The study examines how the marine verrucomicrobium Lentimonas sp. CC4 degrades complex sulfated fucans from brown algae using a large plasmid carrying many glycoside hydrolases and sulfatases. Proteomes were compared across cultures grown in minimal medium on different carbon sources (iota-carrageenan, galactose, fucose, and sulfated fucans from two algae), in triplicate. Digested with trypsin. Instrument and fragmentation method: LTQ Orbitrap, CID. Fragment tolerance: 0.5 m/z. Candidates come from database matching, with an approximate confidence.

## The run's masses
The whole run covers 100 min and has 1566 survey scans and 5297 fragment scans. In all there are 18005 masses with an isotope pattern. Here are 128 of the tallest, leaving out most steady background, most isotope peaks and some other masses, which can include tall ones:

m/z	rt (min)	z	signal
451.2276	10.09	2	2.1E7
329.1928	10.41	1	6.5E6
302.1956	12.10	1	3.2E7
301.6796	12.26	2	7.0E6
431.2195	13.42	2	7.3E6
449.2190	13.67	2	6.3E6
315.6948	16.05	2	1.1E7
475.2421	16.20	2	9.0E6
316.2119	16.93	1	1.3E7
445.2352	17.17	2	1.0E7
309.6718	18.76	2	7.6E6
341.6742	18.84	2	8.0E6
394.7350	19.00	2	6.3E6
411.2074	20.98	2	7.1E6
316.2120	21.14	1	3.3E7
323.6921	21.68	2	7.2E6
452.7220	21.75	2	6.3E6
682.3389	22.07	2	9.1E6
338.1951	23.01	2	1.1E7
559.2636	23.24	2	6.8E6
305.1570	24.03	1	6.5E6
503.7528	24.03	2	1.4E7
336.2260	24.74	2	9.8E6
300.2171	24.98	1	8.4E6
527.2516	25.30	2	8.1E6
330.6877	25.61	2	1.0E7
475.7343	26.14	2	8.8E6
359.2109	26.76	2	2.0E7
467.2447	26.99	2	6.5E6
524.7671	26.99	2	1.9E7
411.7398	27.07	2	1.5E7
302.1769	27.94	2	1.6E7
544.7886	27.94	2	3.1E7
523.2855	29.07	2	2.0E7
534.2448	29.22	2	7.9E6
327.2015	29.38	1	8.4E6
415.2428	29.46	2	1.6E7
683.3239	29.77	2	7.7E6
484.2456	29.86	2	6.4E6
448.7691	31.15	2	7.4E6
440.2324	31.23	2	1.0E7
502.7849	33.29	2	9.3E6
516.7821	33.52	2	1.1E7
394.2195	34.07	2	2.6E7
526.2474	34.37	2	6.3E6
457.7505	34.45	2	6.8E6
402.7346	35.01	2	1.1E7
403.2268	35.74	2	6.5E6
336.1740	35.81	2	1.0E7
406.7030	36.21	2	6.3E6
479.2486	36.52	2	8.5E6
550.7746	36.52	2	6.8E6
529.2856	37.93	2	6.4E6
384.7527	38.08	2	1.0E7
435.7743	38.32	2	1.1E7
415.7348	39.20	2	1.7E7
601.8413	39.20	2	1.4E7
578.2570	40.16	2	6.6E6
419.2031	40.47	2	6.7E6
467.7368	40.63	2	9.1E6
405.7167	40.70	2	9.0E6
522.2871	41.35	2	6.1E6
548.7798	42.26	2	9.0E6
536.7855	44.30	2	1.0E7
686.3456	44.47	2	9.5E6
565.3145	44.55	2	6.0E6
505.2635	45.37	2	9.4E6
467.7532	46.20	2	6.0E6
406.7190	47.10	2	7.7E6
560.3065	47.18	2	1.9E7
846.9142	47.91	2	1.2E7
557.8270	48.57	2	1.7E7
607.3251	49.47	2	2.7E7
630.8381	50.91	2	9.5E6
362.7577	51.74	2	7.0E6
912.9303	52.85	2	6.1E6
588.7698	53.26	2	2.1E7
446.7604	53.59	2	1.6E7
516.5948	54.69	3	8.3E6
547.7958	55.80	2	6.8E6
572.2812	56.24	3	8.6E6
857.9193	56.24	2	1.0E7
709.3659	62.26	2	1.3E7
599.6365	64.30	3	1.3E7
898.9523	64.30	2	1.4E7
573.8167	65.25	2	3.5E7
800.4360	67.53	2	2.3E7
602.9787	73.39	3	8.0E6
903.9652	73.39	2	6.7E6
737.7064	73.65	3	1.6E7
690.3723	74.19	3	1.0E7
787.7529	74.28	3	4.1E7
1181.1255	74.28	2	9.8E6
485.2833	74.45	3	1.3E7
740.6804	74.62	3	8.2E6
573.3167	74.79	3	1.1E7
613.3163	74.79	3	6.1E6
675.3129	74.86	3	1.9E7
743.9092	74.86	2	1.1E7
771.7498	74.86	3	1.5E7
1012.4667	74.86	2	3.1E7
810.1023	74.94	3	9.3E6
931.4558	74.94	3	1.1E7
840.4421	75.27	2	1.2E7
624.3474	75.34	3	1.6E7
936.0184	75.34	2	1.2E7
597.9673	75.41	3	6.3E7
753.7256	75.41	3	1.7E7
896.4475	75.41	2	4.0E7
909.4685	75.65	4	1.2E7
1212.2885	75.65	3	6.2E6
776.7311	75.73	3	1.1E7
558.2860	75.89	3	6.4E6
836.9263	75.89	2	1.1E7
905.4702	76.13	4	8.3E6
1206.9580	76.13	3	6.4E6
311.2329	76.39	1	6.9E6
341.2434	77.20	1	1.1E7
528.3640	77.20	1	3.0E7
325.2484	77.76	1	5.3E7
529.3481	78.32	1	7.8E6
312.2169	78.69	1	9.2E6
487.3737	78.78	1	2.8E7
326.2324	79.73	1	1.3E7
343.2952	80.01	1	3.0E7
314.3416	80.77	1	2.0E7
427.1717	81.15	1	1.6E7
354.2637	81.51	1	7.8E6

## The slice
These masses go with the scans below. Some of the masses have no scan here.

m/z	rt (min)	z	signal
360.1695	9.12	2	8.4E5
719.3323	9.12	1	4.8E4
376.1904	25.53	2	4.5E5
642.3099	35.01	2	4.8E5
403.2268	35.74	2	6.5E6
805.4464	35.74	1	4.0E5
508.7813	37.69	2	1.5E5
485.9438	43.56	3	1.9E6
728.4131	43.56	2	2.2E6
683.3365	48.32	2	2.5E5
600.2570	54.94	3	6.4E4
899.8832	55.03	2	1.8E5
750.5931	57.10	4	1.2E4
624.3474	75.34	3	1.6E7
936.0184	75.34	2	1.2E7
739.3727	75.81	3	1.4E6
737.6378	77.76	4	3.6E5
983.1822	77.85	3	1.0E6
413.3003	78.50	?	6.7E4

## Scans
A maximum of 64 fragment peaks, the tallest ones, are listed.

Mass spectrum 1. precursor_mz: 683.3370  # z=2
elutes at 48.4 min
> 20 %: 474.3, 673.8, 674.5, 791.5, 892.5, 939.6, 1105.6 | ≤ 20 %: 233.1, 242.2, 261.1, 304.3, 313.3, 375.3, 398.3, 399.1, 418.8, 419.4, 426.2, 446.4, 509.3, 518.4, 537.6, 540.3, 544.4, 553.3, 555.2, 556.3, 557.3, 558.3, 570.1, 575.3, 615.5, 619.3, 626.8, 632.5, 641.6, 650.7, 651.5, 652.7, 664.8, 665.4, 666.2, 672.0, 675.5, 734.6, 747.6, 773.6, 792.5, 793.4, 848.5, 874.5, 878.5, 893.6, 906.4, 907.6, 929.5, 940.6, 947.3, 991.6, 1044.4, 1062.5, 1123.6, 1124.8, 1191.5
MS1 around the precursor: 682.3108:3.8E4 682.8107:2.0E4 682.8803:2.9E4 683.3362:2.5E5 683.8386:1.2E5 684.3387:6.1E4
ID: IFNVTGDTVDER (0.99)
Annotated peaks: a2+ at 233.1, b2+ at 261.1, y2+ at 304.3, b3+ at 375.3, y3+ at 419.4, a4+ at 446.4, b4+ at 474.3, y4+ at 518.4, y10++ at 553.3, b5-H2O+ at 557.3, b5+ at 575.3, y5+ at 619.3, y11++ at 626.8, b6+ at 632.5, prec-H2O++ at 674.5, y6+ at 734.6, b7+ at 747.6, y7+ at 791.5, y7+ 13C at 792.5, b8+ at 848.5, y8-H2O+ at 874.5, y8+ at 892.5, y8+ 13C at 893.6, b9-H2O+ at 929.5, y9+ at 991.6, b10+ at 1062.5, y10+ at 1105.6, b11+ at 1191.5

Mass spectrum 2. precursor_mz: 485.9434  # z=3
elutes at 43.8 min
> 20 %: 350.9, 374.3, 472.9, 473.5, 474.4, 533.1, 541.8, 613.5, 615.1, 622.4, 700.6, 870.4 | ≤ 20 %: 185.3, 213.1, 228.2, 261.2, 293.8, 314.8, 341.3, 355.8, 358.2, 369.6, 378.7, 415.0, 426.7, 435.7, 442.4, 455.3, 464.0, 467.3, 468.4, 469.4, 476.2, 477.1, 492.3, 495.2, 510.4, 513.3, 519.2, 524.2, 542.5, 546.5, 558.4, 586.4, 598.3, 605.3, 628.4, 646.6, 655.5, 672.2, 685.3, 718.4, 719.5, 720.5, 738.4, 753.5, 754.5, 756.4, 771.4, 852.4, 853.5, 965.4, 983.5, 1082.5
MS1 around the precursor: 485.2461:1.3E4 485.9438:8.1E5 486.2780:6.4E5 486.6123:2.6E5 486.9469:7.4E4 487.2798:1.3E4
ID: IVQTADGANIVLNK (0.99)
Annotated peaks: a2+ at 185.3, b2+ at 213.1, y2+ at 261.2, y5++ at 293.8, b3+ at 341.3, y6++ at 350.9, y3+ at 374.3, b8++ at 378.7, y8++ at 415.0, b9-H2O++ at 426.7, b9++ at 435.7, b4+ at 442.4, y4-H2O+ at 455.3, y4+ at 473.5, b10++ at 492.3, b5+ at 513.3, b11-H2O++ at 533.1, b11++ at 541.8, y11++ at 558.4, y5+ at 586.4, b12++ at 598.3, y12-H2O++ at 613.5, y12++ at 622.4, b6+ at 628.4, b13++ at 655.5, y13++ at 672.2, b7+ at 685.3, y6+ at 700.6, b8-H2O+ at 738.4, b8+ at 756.4, y7+ at 771.4, b9-H2O+ at 852.4, b9-H2O+ 13C at 853.5, b9+ at 870.4, b10+ at 983.5, b11+ at 1082.5

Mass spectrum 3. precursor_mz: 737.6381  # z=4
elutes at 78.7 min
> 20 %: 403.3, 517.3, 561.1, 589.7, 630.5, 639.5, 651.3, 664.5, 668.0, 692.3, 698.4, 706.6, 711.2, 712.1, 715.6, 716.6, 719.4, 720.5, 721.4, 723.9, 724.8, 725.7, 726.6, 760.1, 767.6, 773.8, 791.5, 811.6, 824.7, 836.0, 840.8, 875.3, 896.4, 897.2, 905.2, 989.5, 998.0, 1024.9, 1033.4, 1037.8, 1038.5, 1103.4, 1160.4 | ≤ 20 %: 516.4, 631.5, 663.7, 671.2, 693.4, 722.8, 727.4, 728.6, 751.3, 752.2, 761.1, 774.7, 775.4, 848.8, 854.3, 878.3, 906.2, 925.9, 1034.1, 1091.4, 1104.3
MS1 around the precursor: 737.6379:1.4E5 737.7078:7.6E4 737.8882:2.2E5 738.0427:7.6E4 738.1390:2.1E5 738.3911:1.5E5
ID: SSIQHAGAPWELGLAETNQTLLLNDLR (0.90)
Annotated peaks: y3+ at 403.3, y4+ at 517.3, y5+ at 630.5, y5+ 13C at 631.5, b12++ at 639.5, b13++ at 668.0, y12++ or b14-H2O++ at 715.6, b14++ at 724.8, y13++ or b15-H2O++ at 751.3, b15++ at 760.1, b16++ at 824.7, y15++ at 836.0, b17++ at 875.3, b21++ at 1103.4

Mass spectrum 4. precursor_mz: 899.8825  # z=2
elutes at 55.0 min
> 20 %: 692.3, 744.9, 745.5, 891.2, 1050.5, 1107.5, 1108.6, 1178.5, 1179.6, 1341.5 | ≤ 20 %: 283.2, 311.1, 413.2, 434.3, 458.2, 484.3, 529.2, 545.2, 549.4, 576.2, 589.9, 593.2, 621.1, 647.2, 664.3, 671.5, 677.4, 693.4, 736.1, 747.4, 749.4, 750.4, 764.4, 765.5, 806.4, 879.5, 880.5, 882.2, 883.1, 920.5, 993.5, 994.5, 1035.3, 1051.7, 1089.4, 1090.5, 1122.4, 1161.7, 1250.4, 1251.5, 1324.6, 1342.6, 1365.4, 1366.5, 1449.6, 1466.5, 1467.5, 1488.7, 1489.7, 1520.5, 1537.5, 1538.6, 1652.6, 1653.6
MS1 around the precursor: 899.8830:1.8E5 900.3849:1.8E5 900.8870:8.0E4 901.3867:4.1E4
ID: YFFYAGGNDSQDTADK (0.99)
Annotated peaks: a2+ at 283.2, b2+ at 311.1, y4+ at 434.3, b3+ at 458.2, y5+ at 549.4, y12++ at 589.9, a4+ at 593.2, a5+ at 664.3, y13++ at 671.5, y6+ at 677.4, b5+ at 692.3, b5+ 13C at 693.4, y14++ at 744.9, y7-NH3+ at 747.4, b6+ at 749.4, b6+ 13C at 750.4, y7+ at 764.4, y7+ 13C at 765.5, b7+ at 806.4, y8+ at 879.5, y8+ 13C at 880.5, prec-H2O++ at 891.2, b8+ at 920.5, y9+ at 993.5, y9+ 13C at 994.5, b9+ at 1035.3, y10+ at 1050.5, y11-NH3+ at 1090.5, y11+ at 1107.5, y11+ 13C at 1108.6, b10+ at 1122.4, y12+ at 1178.5, y12+ 13C at 1179.6, b11+ at 1250.4, b11+ 13C at 1251.5, y13-NH3+ at 1324.6, y13+ at 1341.5, y13+ 13C at 1342.6, b13-NH3+ at 1449.6, y14+ at 1488.7, y14+ 13C at 1489.7, b14+ at 1537.5, b14+ 13C at 1538.6, b15+ at 1652.6, b15+ 13C at 1653.6

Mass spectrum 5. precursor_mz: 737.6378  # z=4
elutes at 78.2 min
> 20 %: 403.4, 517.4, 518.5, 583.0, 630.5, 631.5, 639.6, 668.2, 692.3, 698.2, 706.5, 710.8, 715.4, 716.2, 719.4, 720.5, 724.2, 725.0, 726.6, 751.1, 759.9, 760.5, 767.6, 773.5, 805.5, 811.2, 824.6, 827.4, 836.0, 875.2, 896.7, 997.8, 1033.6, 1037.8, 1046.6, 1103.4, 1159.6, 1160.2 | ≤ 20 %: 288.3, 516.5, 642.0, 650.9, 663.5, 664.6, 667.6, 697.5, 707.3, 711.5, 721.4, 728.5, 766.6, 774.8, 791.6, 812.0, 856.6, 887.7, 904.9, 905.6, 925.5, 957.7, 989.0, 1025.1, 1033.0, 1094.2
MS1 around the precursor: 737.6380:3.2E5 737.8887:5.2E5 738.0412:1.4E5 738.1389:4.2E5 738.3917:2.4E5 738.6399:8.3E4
Same precursor as scan 3. Recurring here: scan 3's b15++, b16++, b17++, b21++, y3+, y4+, y5+ and y15++.
ID: SSIQHAGAPWELGLAETNQTLLLNDLR (0.99)
Annotated peaks: y2+ or b3+ at 288.3, y3+ at 403.4, y4+ at 517.4, b11++ at 583.0, y5+ at 630.5, y5+ 13C at 631.5, b12++ at 639.6, b7-H2O+ at 663.5, b13++ at 668.2, b14-H2O++ or y12++ at 715.4, y13++ or b15-H2O++ at 751.1, b15++ at 759.9, b16++ at 824.6, y15++ at 836.0, y7+ at 856.6, b17++ at 875.2, y8+ at 957.7, b20-H2O++ at 1037.8, b20++ at 1046.6, b21-H2O++ at 1094.2, b21++ at 1103.4, b22++ at 1159.6

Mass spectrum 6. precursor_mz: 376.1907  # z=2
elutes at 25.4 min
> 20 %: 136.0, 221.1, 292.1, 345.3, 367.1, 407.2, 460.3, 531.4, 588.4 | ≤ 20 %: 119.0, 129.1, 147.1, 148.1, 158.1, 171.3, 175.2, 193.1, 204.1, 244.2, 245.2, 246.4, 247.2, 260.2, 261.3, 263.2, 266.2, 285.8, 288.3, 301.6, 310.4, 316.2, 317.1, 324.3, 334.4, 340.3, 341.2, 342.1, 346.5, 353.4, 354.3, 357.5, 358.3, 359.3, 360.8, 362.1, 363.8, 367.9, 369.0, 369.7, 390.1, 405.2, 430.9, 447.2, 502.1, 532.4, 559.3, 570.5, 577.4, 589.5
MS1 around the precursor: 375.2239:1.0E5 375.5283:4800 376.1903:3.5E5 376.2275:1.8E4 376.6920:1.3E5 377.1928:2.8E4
ID: YGADGLR (0.99)
Annotated peaks: y1+ at 175.2, a2+ at 193.1, b2+ at 221.1, y2+ at 288.3, b3+ at 292.1, y3+ at 345.3, prec-H2O++ at 367.1, b4+ at 407.2, y4+ at 460.3, y5+ at 531.4, y5+ 13C at 532.4, y6+ at 588.4, y6+ 13C at 589.5

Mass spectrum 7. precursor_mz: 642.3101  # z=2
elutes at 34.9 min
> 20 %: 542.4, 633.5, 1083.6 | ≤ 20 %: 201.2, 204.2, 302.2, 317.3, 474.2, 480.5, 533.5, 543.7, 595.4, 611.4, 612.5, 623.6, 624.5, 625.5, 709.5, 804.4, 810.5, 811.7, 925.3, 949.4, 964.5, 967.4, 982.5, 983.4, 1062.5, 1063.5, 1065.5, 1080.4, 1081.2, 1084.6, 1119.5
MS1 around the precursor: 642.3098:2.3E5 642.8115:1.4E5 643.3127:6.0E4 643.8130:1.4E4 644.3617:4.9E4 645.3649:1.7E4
ID: TVTGDTNDYLGK (0.99)
Annotated peaks: b2+ at 201.2, y2+ at 204.2, b3+ at 302.2, y3+ at 317.3, b5+ at 474.2, y4+ at 480.5, y10-H2O++ at 533.5, y10++ at 542.4, y5+ at 595.4, prec-H2O++ at 633.5, y6+ at 709.5, b8+ at 804.4, y7+ at 810.5, y9-H2O+ at 964.5, b9+ at 967.4, y9+ at 982.5, y9+ 13C at 983.4, b10-H2O+ at 1062.5, y10-H2O+ at 1065.5, y10+ at 1083.6, y10+ 13C at 1084.6, b11-H2O+ at 1119.5

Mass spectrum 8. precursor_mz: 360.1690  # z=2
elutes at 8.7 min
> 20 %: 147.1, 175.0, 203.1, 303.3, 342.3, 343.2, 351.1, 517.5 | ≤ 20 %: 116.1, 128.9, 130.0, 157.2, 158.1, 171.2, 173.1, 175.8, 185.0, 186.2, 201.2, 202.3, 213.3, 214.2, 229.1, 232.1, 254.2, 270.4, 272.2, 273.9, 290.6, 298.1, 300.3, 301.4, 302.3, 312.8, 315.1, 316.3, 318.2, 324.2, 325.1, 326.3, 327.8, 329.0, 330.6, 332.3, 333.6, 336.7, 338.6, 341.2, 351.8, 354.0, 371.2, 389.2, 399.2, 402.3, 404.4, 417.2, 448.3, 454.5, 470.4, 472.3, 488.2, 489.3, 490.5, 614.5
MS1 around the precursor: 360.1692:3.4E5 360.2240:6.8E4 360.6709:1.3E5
ID: SDDVAGR (0.99)
Annotated peaks: y1-H2O+ at 157.2, a2+ or y1+ at 175.0, b2+ at 203.1, y2-H2O+ at 214.2, y3+ at 303.3, b3+ at 318.2, prec-H2O++ at 351.1, a4+ at 389.2, b4-H2O+ at 399.2, y4+ at 402.3, b4+ at 417.2, b5+ at 488.2, y5+ at 517.5

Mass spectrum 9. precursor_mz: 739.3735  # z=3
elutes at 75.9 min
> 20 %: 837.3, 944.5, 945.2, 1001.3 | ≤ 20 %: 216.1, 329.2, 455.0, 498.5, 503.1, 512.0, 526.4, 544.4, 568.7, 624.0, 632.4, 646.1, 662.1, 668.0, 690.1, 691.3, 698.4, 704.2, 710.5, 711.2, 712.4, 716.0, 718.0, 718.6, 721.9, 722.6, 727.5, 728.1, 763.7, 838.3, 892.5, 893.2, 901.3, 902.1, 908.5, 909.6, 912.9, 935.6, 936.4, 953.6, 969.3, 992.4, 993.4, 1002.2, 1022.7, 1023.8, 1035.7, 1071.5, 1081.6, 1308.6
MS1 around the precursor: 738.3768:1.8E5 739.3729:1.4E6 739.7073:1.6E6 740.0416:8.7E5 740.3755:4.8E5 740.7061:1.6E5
ID: SQLSQFM(ox)DQINPLAELTHK (0.99)
Annotated peaks: b2+ at 216.1, b3+ at 329.2, y9++ at 512.0, b5+ at 544.4, y17+++ at 668.0, y12++ at 690.1, y6+ at 698.4, y18+++ at 710.5, y14++ at 837.3, y15++ at 901.3, y8+ at 908.5, y8+ 13C at 909.6, y16-H2O++ at 935.6, y16++ at 944.5, y17++ at 1001.3, b9+ at 1081.6, b11+ at 1308.6

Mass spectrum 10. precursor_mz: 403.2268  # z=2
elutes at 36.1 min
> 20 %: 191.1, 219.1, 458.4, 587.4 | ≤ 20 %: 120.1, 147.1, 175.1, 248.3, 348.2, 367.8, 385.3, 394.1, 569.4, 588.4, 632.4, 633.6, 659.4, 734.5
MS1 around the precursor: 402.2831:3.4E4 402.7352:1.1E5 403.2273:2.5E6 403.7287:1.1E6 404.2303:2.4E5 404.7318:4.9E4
ID: AFEPLTK (0.99)
Annotated peaks: immonium F at 120.1, y1+ at 147.1, a2+ at 191.1, b2+ at 219.1, y2+ at 248.3, b3+ at 348.2, y6++ at 367.8, prec-H2O++ at 394.1, y4+ at 458.4, y5-H2O+ at 569.4, y5+ at 587.4, y5+ 13C at 588.4, b6+ at 659.4, y6+ at 734.5

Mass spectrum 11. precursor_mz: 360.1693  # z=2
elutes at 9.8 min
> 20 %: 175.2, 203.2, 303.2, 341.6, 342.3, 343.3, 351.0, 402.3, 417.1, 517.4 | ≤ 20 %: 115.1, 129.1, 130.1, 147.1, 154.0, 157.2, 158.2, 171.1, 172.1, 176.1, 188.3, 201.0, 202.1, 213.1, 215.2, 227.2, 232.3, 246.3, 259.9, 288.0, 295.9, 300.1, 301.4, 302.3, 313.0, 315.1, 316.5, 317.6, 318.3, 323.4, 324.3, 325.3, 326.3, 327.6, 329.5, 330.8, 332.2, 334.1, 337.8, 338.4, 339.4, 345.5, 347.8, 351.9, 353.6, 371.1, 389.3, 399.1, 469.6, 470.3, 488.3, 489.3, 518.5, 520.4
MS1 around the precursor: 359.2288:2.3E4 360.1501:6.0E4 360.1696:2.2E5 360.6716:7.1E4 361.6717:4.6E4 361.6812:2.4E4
Same precursor as scan 8. The peaks in common include scan 8's b2+, b3+, b5+, y3+, y4+ and y5+.
ID: SDDVAGR (0.99)
Annotated peaks: y1-H2O+ at 157.2, y1+ or a2+ at 175.2, b2+ at 203.2, y2-NH3+ at 215.2, y2+ at 232.3, b3-H2O+ at 300.1, y3+ at 303.2, b3+ at 318.3, prec-H2O++ at 351.0, a4+ at 389.3, b4-H2O+ at 399.1, y4+ at 402.3, b5-H2O+ at 470.3, b5+ at 488.3, b5+ 13C at 489.3, y5+ at 517.4, y5+ 13C at 518.5

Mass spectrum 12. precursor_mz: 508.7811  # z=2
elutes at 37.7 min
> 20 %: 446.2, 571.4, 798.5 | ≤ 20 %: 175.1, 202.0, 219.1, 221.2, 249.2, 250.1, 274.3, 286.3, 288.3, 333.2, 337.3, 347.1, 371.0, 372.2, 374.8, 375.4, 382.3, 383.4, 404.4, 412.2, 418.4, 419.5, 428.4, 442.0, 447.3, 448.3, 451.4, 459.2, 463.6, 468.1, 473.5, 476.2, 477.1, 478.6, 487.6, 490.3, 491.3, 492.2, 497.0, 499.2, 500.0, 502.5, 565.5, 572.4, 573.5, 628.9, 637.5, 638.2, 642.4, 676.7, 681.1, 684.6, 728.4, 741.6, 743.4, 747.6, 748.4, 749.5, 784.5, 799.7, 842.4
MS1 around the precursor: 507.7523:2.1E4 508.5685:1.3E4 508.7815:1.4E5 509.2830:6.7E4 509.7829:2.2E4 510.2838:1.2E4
ID: AM(ox)GGLPVTVR (0.99)
Annotated peaks: y1+ at 175.1, b2+ at 219.1, y2+ at 274.3, y5++ at 286.3, b4+ at 333.2, y3+ at 375.4, b5+ at 446.2, b5+ 13C at 447.3, prec-H2O++ at 500.0, y5+ at 571.4, y5+ 13C at 572.4, b7+ at 642.4, y7+ at 741.6, b8+ at 743.4, y8+ at 798.5, y8+ 13C at 799.7

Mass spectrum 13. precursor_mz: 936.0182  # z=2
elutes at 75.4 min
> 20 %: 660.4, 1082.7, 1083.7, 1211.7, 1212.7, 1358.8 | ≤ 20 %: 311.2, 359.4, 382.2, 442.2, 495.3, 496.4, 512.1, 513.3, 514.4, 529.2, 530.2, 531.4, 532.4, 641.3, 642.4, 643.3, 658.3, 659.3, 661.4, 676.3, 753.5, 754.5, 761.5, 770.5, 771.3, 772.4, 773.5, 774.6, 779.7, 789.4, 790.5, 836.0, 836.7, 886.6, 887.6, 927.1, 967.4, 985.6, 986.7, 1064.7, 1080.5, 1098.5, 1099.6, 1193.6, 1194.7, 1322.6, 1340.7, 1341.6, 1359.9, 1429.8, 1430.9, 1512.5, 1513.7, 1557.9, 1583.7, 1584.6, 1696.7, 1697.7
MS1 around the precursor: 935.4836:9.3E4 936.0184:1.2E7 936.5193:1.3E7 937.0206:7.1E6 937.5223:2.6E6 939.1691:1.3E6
ID: LSIQAFEPVLIEGDAIR (0.99)
Annotated peaks: y3+ at 359.4, b4+ at 442.2, b5-H2O+ at 495.3, y5+ at 531.4, y5+ 13C at 532.4, b6+ or y6+ at 660.4, a7+ at 761.5, y14-H2O++ at 770.5, b7-H2O+ at 771.3, y7+ at 773.5, y7+ 13C at 774.6, y14++ at 779.7, b7+ at 789.4, b7+ 13C at 790.5, y15++ at 836.0, y8+ or b8+ at 886.6, y10-H2O+ at 1064.7, y10+ at 1082.7, y10+ 13C at 1083.7, b10+ at 1098.5, b10+ 13C at 1099.6, y11-H2O+ or b11-H2O+ at 1193.6, y11+ at 1211.7, y11+ 13C at 1212.7, b12-H2O+ at 1322.6, y12+ at 1358.8, y12+ 13C at 1359.9, y13+ at 1429.8, y13+ 13C at 1430.9

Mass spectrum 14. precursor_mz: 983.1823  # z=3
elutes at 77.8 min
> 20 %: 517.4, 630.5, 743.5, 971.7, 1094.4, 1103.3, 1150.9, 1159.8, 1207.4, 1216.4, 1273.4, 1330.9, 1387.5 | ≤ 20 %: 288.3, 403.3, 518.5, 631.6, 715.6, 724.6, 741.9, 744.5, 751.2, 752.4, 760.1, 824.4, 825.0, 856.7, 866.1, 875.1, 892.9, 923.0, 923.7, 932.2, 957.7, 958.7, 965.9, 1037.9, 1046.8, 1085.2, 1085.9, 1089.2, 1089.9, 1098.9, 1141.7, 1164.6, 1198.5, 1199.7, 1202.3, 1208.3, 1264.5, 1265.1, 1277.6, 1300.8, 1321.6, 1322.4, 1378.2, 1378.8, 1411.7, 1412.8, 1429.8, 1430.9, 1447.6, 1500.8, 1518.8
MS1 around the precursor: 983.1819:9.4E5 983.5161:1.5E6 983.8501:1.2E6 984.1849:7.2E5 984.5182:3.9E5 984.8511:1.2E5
Same neutral mass as scan 3, in a different charge state. Recurring here: scan 3's b14++, b15++, b16++, b17++, b21++, y3+, y4+ and y5+.
ID: SSIQHAGAPWELGLAETNQTLLLNDLR (0.99)
Annotated peaks: y3+ at 403.3, y4+ at 517.4, y5+ at 630.5, y5+ 13C at 631.6, b14++ at 724.6, y6+ at 743.5, y6+ 13C at 744.5, b8+ at 752.4, b15++ at 760.1, b16++ at 824.4, y7+ at 856.7, b17-H2O++ at 866.1, b17++ at 875.1, y16++ at 892.9, b18++ at 932.2, y8+ at 957.7, y8+ 13C at 958.7, b20-H2O++ or b20-NH3++ at 1037.9, b20++ at 1046.8, y9+ at 1085.9, b21-H2O++ at 1094.4, y19++ at 1098.9, b21++ at 1103.3, b22-H2O++ at 1150.9, b22++ at 1159.8, b11+ at 1164.6, y10+ at 1199.7, b23-H2O++ at 1207.4, b23++ at 1216.4, b24++ at 1273.4, b12+ at 1277.6, y11+ at 1300.8, y24++ or b25++ at 1330.9, y25++ or b26++ at 1387.5, y12-NH3+ at 1412.8, b15+ at 1518.8

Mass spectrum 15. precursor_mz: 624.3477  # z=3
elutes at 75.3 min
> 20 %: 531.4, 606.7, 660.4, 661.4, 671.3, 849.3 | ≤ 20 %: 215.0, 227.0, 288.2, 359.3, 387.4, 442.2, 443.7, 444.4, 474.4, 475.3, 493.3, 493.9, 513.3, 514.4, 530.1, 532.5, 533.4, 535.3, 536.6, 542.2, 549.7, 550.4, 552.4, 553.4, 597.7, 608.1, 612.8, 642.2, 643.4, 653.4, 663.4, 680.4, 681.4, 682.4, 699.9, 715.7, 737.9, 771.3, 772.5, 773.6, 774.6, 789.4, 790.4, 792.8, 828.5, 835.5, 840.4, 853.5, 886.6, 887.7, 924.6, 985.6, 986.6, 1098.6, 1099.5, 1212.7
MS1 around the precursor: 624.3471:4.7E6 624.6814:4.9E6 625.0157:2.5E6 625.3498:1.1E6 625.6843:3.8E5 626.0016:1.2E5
The same neutral mass as scan 13, at another charge and at about the same time. The peaks in common include scan 13's b7+, b10+, y3+, y5+ and y7+.
ID: LSIQAFEPVLIEGDAIR (0.99)
Annotated peaks: y2+ at 288.2, y3+ at 359.3, y7++ at 387.4, y4+ at 474.4, y5+ at 531.4, y5+ 13C at 532.5, y10++ at 542.2, b11++ or y11++ at 606.7, y6+ or b6+ at 660.4, b13++ at 699.9, y13++ at 715.7, y7+ at 773.6, y7+ 13C at 774.6, b7+ at 789.4, b15++ at 792.8, b16++ at 849.3, y9+ or b9+ at 985.6, b10+ at 1098.6

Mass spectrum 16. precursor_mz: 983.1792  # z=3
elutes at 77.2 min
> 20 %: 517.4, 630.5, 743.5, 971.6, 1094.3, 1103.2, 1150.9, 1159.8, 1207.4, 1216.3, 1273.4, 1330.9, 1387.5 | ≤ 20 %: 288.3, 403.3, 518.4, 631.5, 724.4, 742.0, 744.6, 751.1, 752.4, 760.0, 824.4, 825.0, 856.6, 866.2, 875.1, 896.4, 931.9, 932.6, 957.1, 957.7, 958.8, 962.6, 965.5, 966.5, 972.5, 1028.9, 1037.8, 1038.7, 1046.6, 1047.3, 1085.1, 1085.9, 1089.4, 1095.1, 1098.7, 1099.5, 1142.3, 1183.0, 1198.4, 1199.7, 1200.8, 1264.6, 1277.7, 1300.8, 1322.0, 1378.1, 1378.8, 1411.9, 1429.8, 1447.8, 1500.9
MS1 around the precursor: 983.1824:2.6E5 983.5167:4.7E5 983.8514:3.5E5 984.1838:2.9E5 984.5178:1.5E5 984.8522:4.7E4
Same neutral mass as scan 5, in a different charge state. The peaks in common include that scan's b20++, b21++, b22++, y3+, y4+, y5+, y7+ and y8+.
ID: SSIQHAGAPWELGLAETNQTLLLNDLR (0.99)
Annotated peaks: y3+ at 403.3, y4+ at 517.4, y5+ at 630.5, y5+ 13C at 631.5, y13-H2O++ at 742.0, y6+ at 743.5, y6+ 13C at 744.6, b8+ at 752.4, b15++ at 760.0, b16++ at 824.4, y7+ at 856.6, b17-H2O++ at 866.2, b17++ at 875.1, y17++ at 957.1, y8+ at 957.7, y8+ 13C at 958.8, b20-H2O++ at 1037.8, b20++ at 1046.6, y9+ at 1085.9, b21-H2O++ at 1094.3, y19++ at 1098.7, b21++ at 1103.2, b22-H2O++ at 1150.9, b22++ at 1159.8, y22++ at 1198.4, y10+ at 1199.7, y10+ 13C at 1200.8, b23-H2O++ at 1207.4, b23++ at 1216.3, b24-H2O++ or b24-NH3++ at 1264.6, b24++ at 1273.4, b12+ at 1277.7, y11+ at 1300.8, y24++ or b25++ at 1330.9, y25++ or b26++ at 1387.5, y12-H2O+ at 1411.9, y12+ or b14-H2O+ at 1429.8, b14+ at 1447.8

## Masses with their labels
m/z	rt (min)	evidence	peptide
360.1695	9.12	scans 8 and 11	SDDVAGR
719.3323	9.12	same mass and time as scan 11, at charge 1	SDDVAGR
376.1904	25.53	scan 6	YGADGLR
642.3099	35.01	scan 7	TVTGDTNDYLGK
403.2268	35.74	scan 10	AFEPLTK
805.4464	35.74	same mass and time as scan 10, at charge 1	AFEPLTK
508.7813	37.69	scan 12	AM(ox)GGLPVTVR
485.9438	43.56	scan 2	IVQTADGANIVLNK
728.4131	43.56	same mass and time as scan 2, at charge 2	IVQTADGANIVLNK
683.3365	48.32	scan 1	IFNVTGDTVDER
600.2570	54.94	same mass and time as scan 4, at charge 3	YFFYAGGNDSQDTADK
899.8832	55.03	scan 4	YFFYAGGNDSQDTADK
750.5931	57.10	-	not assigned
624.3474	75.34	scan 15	LSIQAFEPVLIEGDAIR
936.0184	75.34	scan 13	LSIQAFEPVLIEGDAIR
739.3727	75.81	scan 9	SQLSQFM(ox)DQINPLAELTHK
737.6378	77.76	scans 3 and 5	SSIQHAGAPWELGLAETNQTLLLNDLR
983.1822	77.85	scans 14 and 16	SSIQHAGAPWELGLAETNQTLLLNDLR
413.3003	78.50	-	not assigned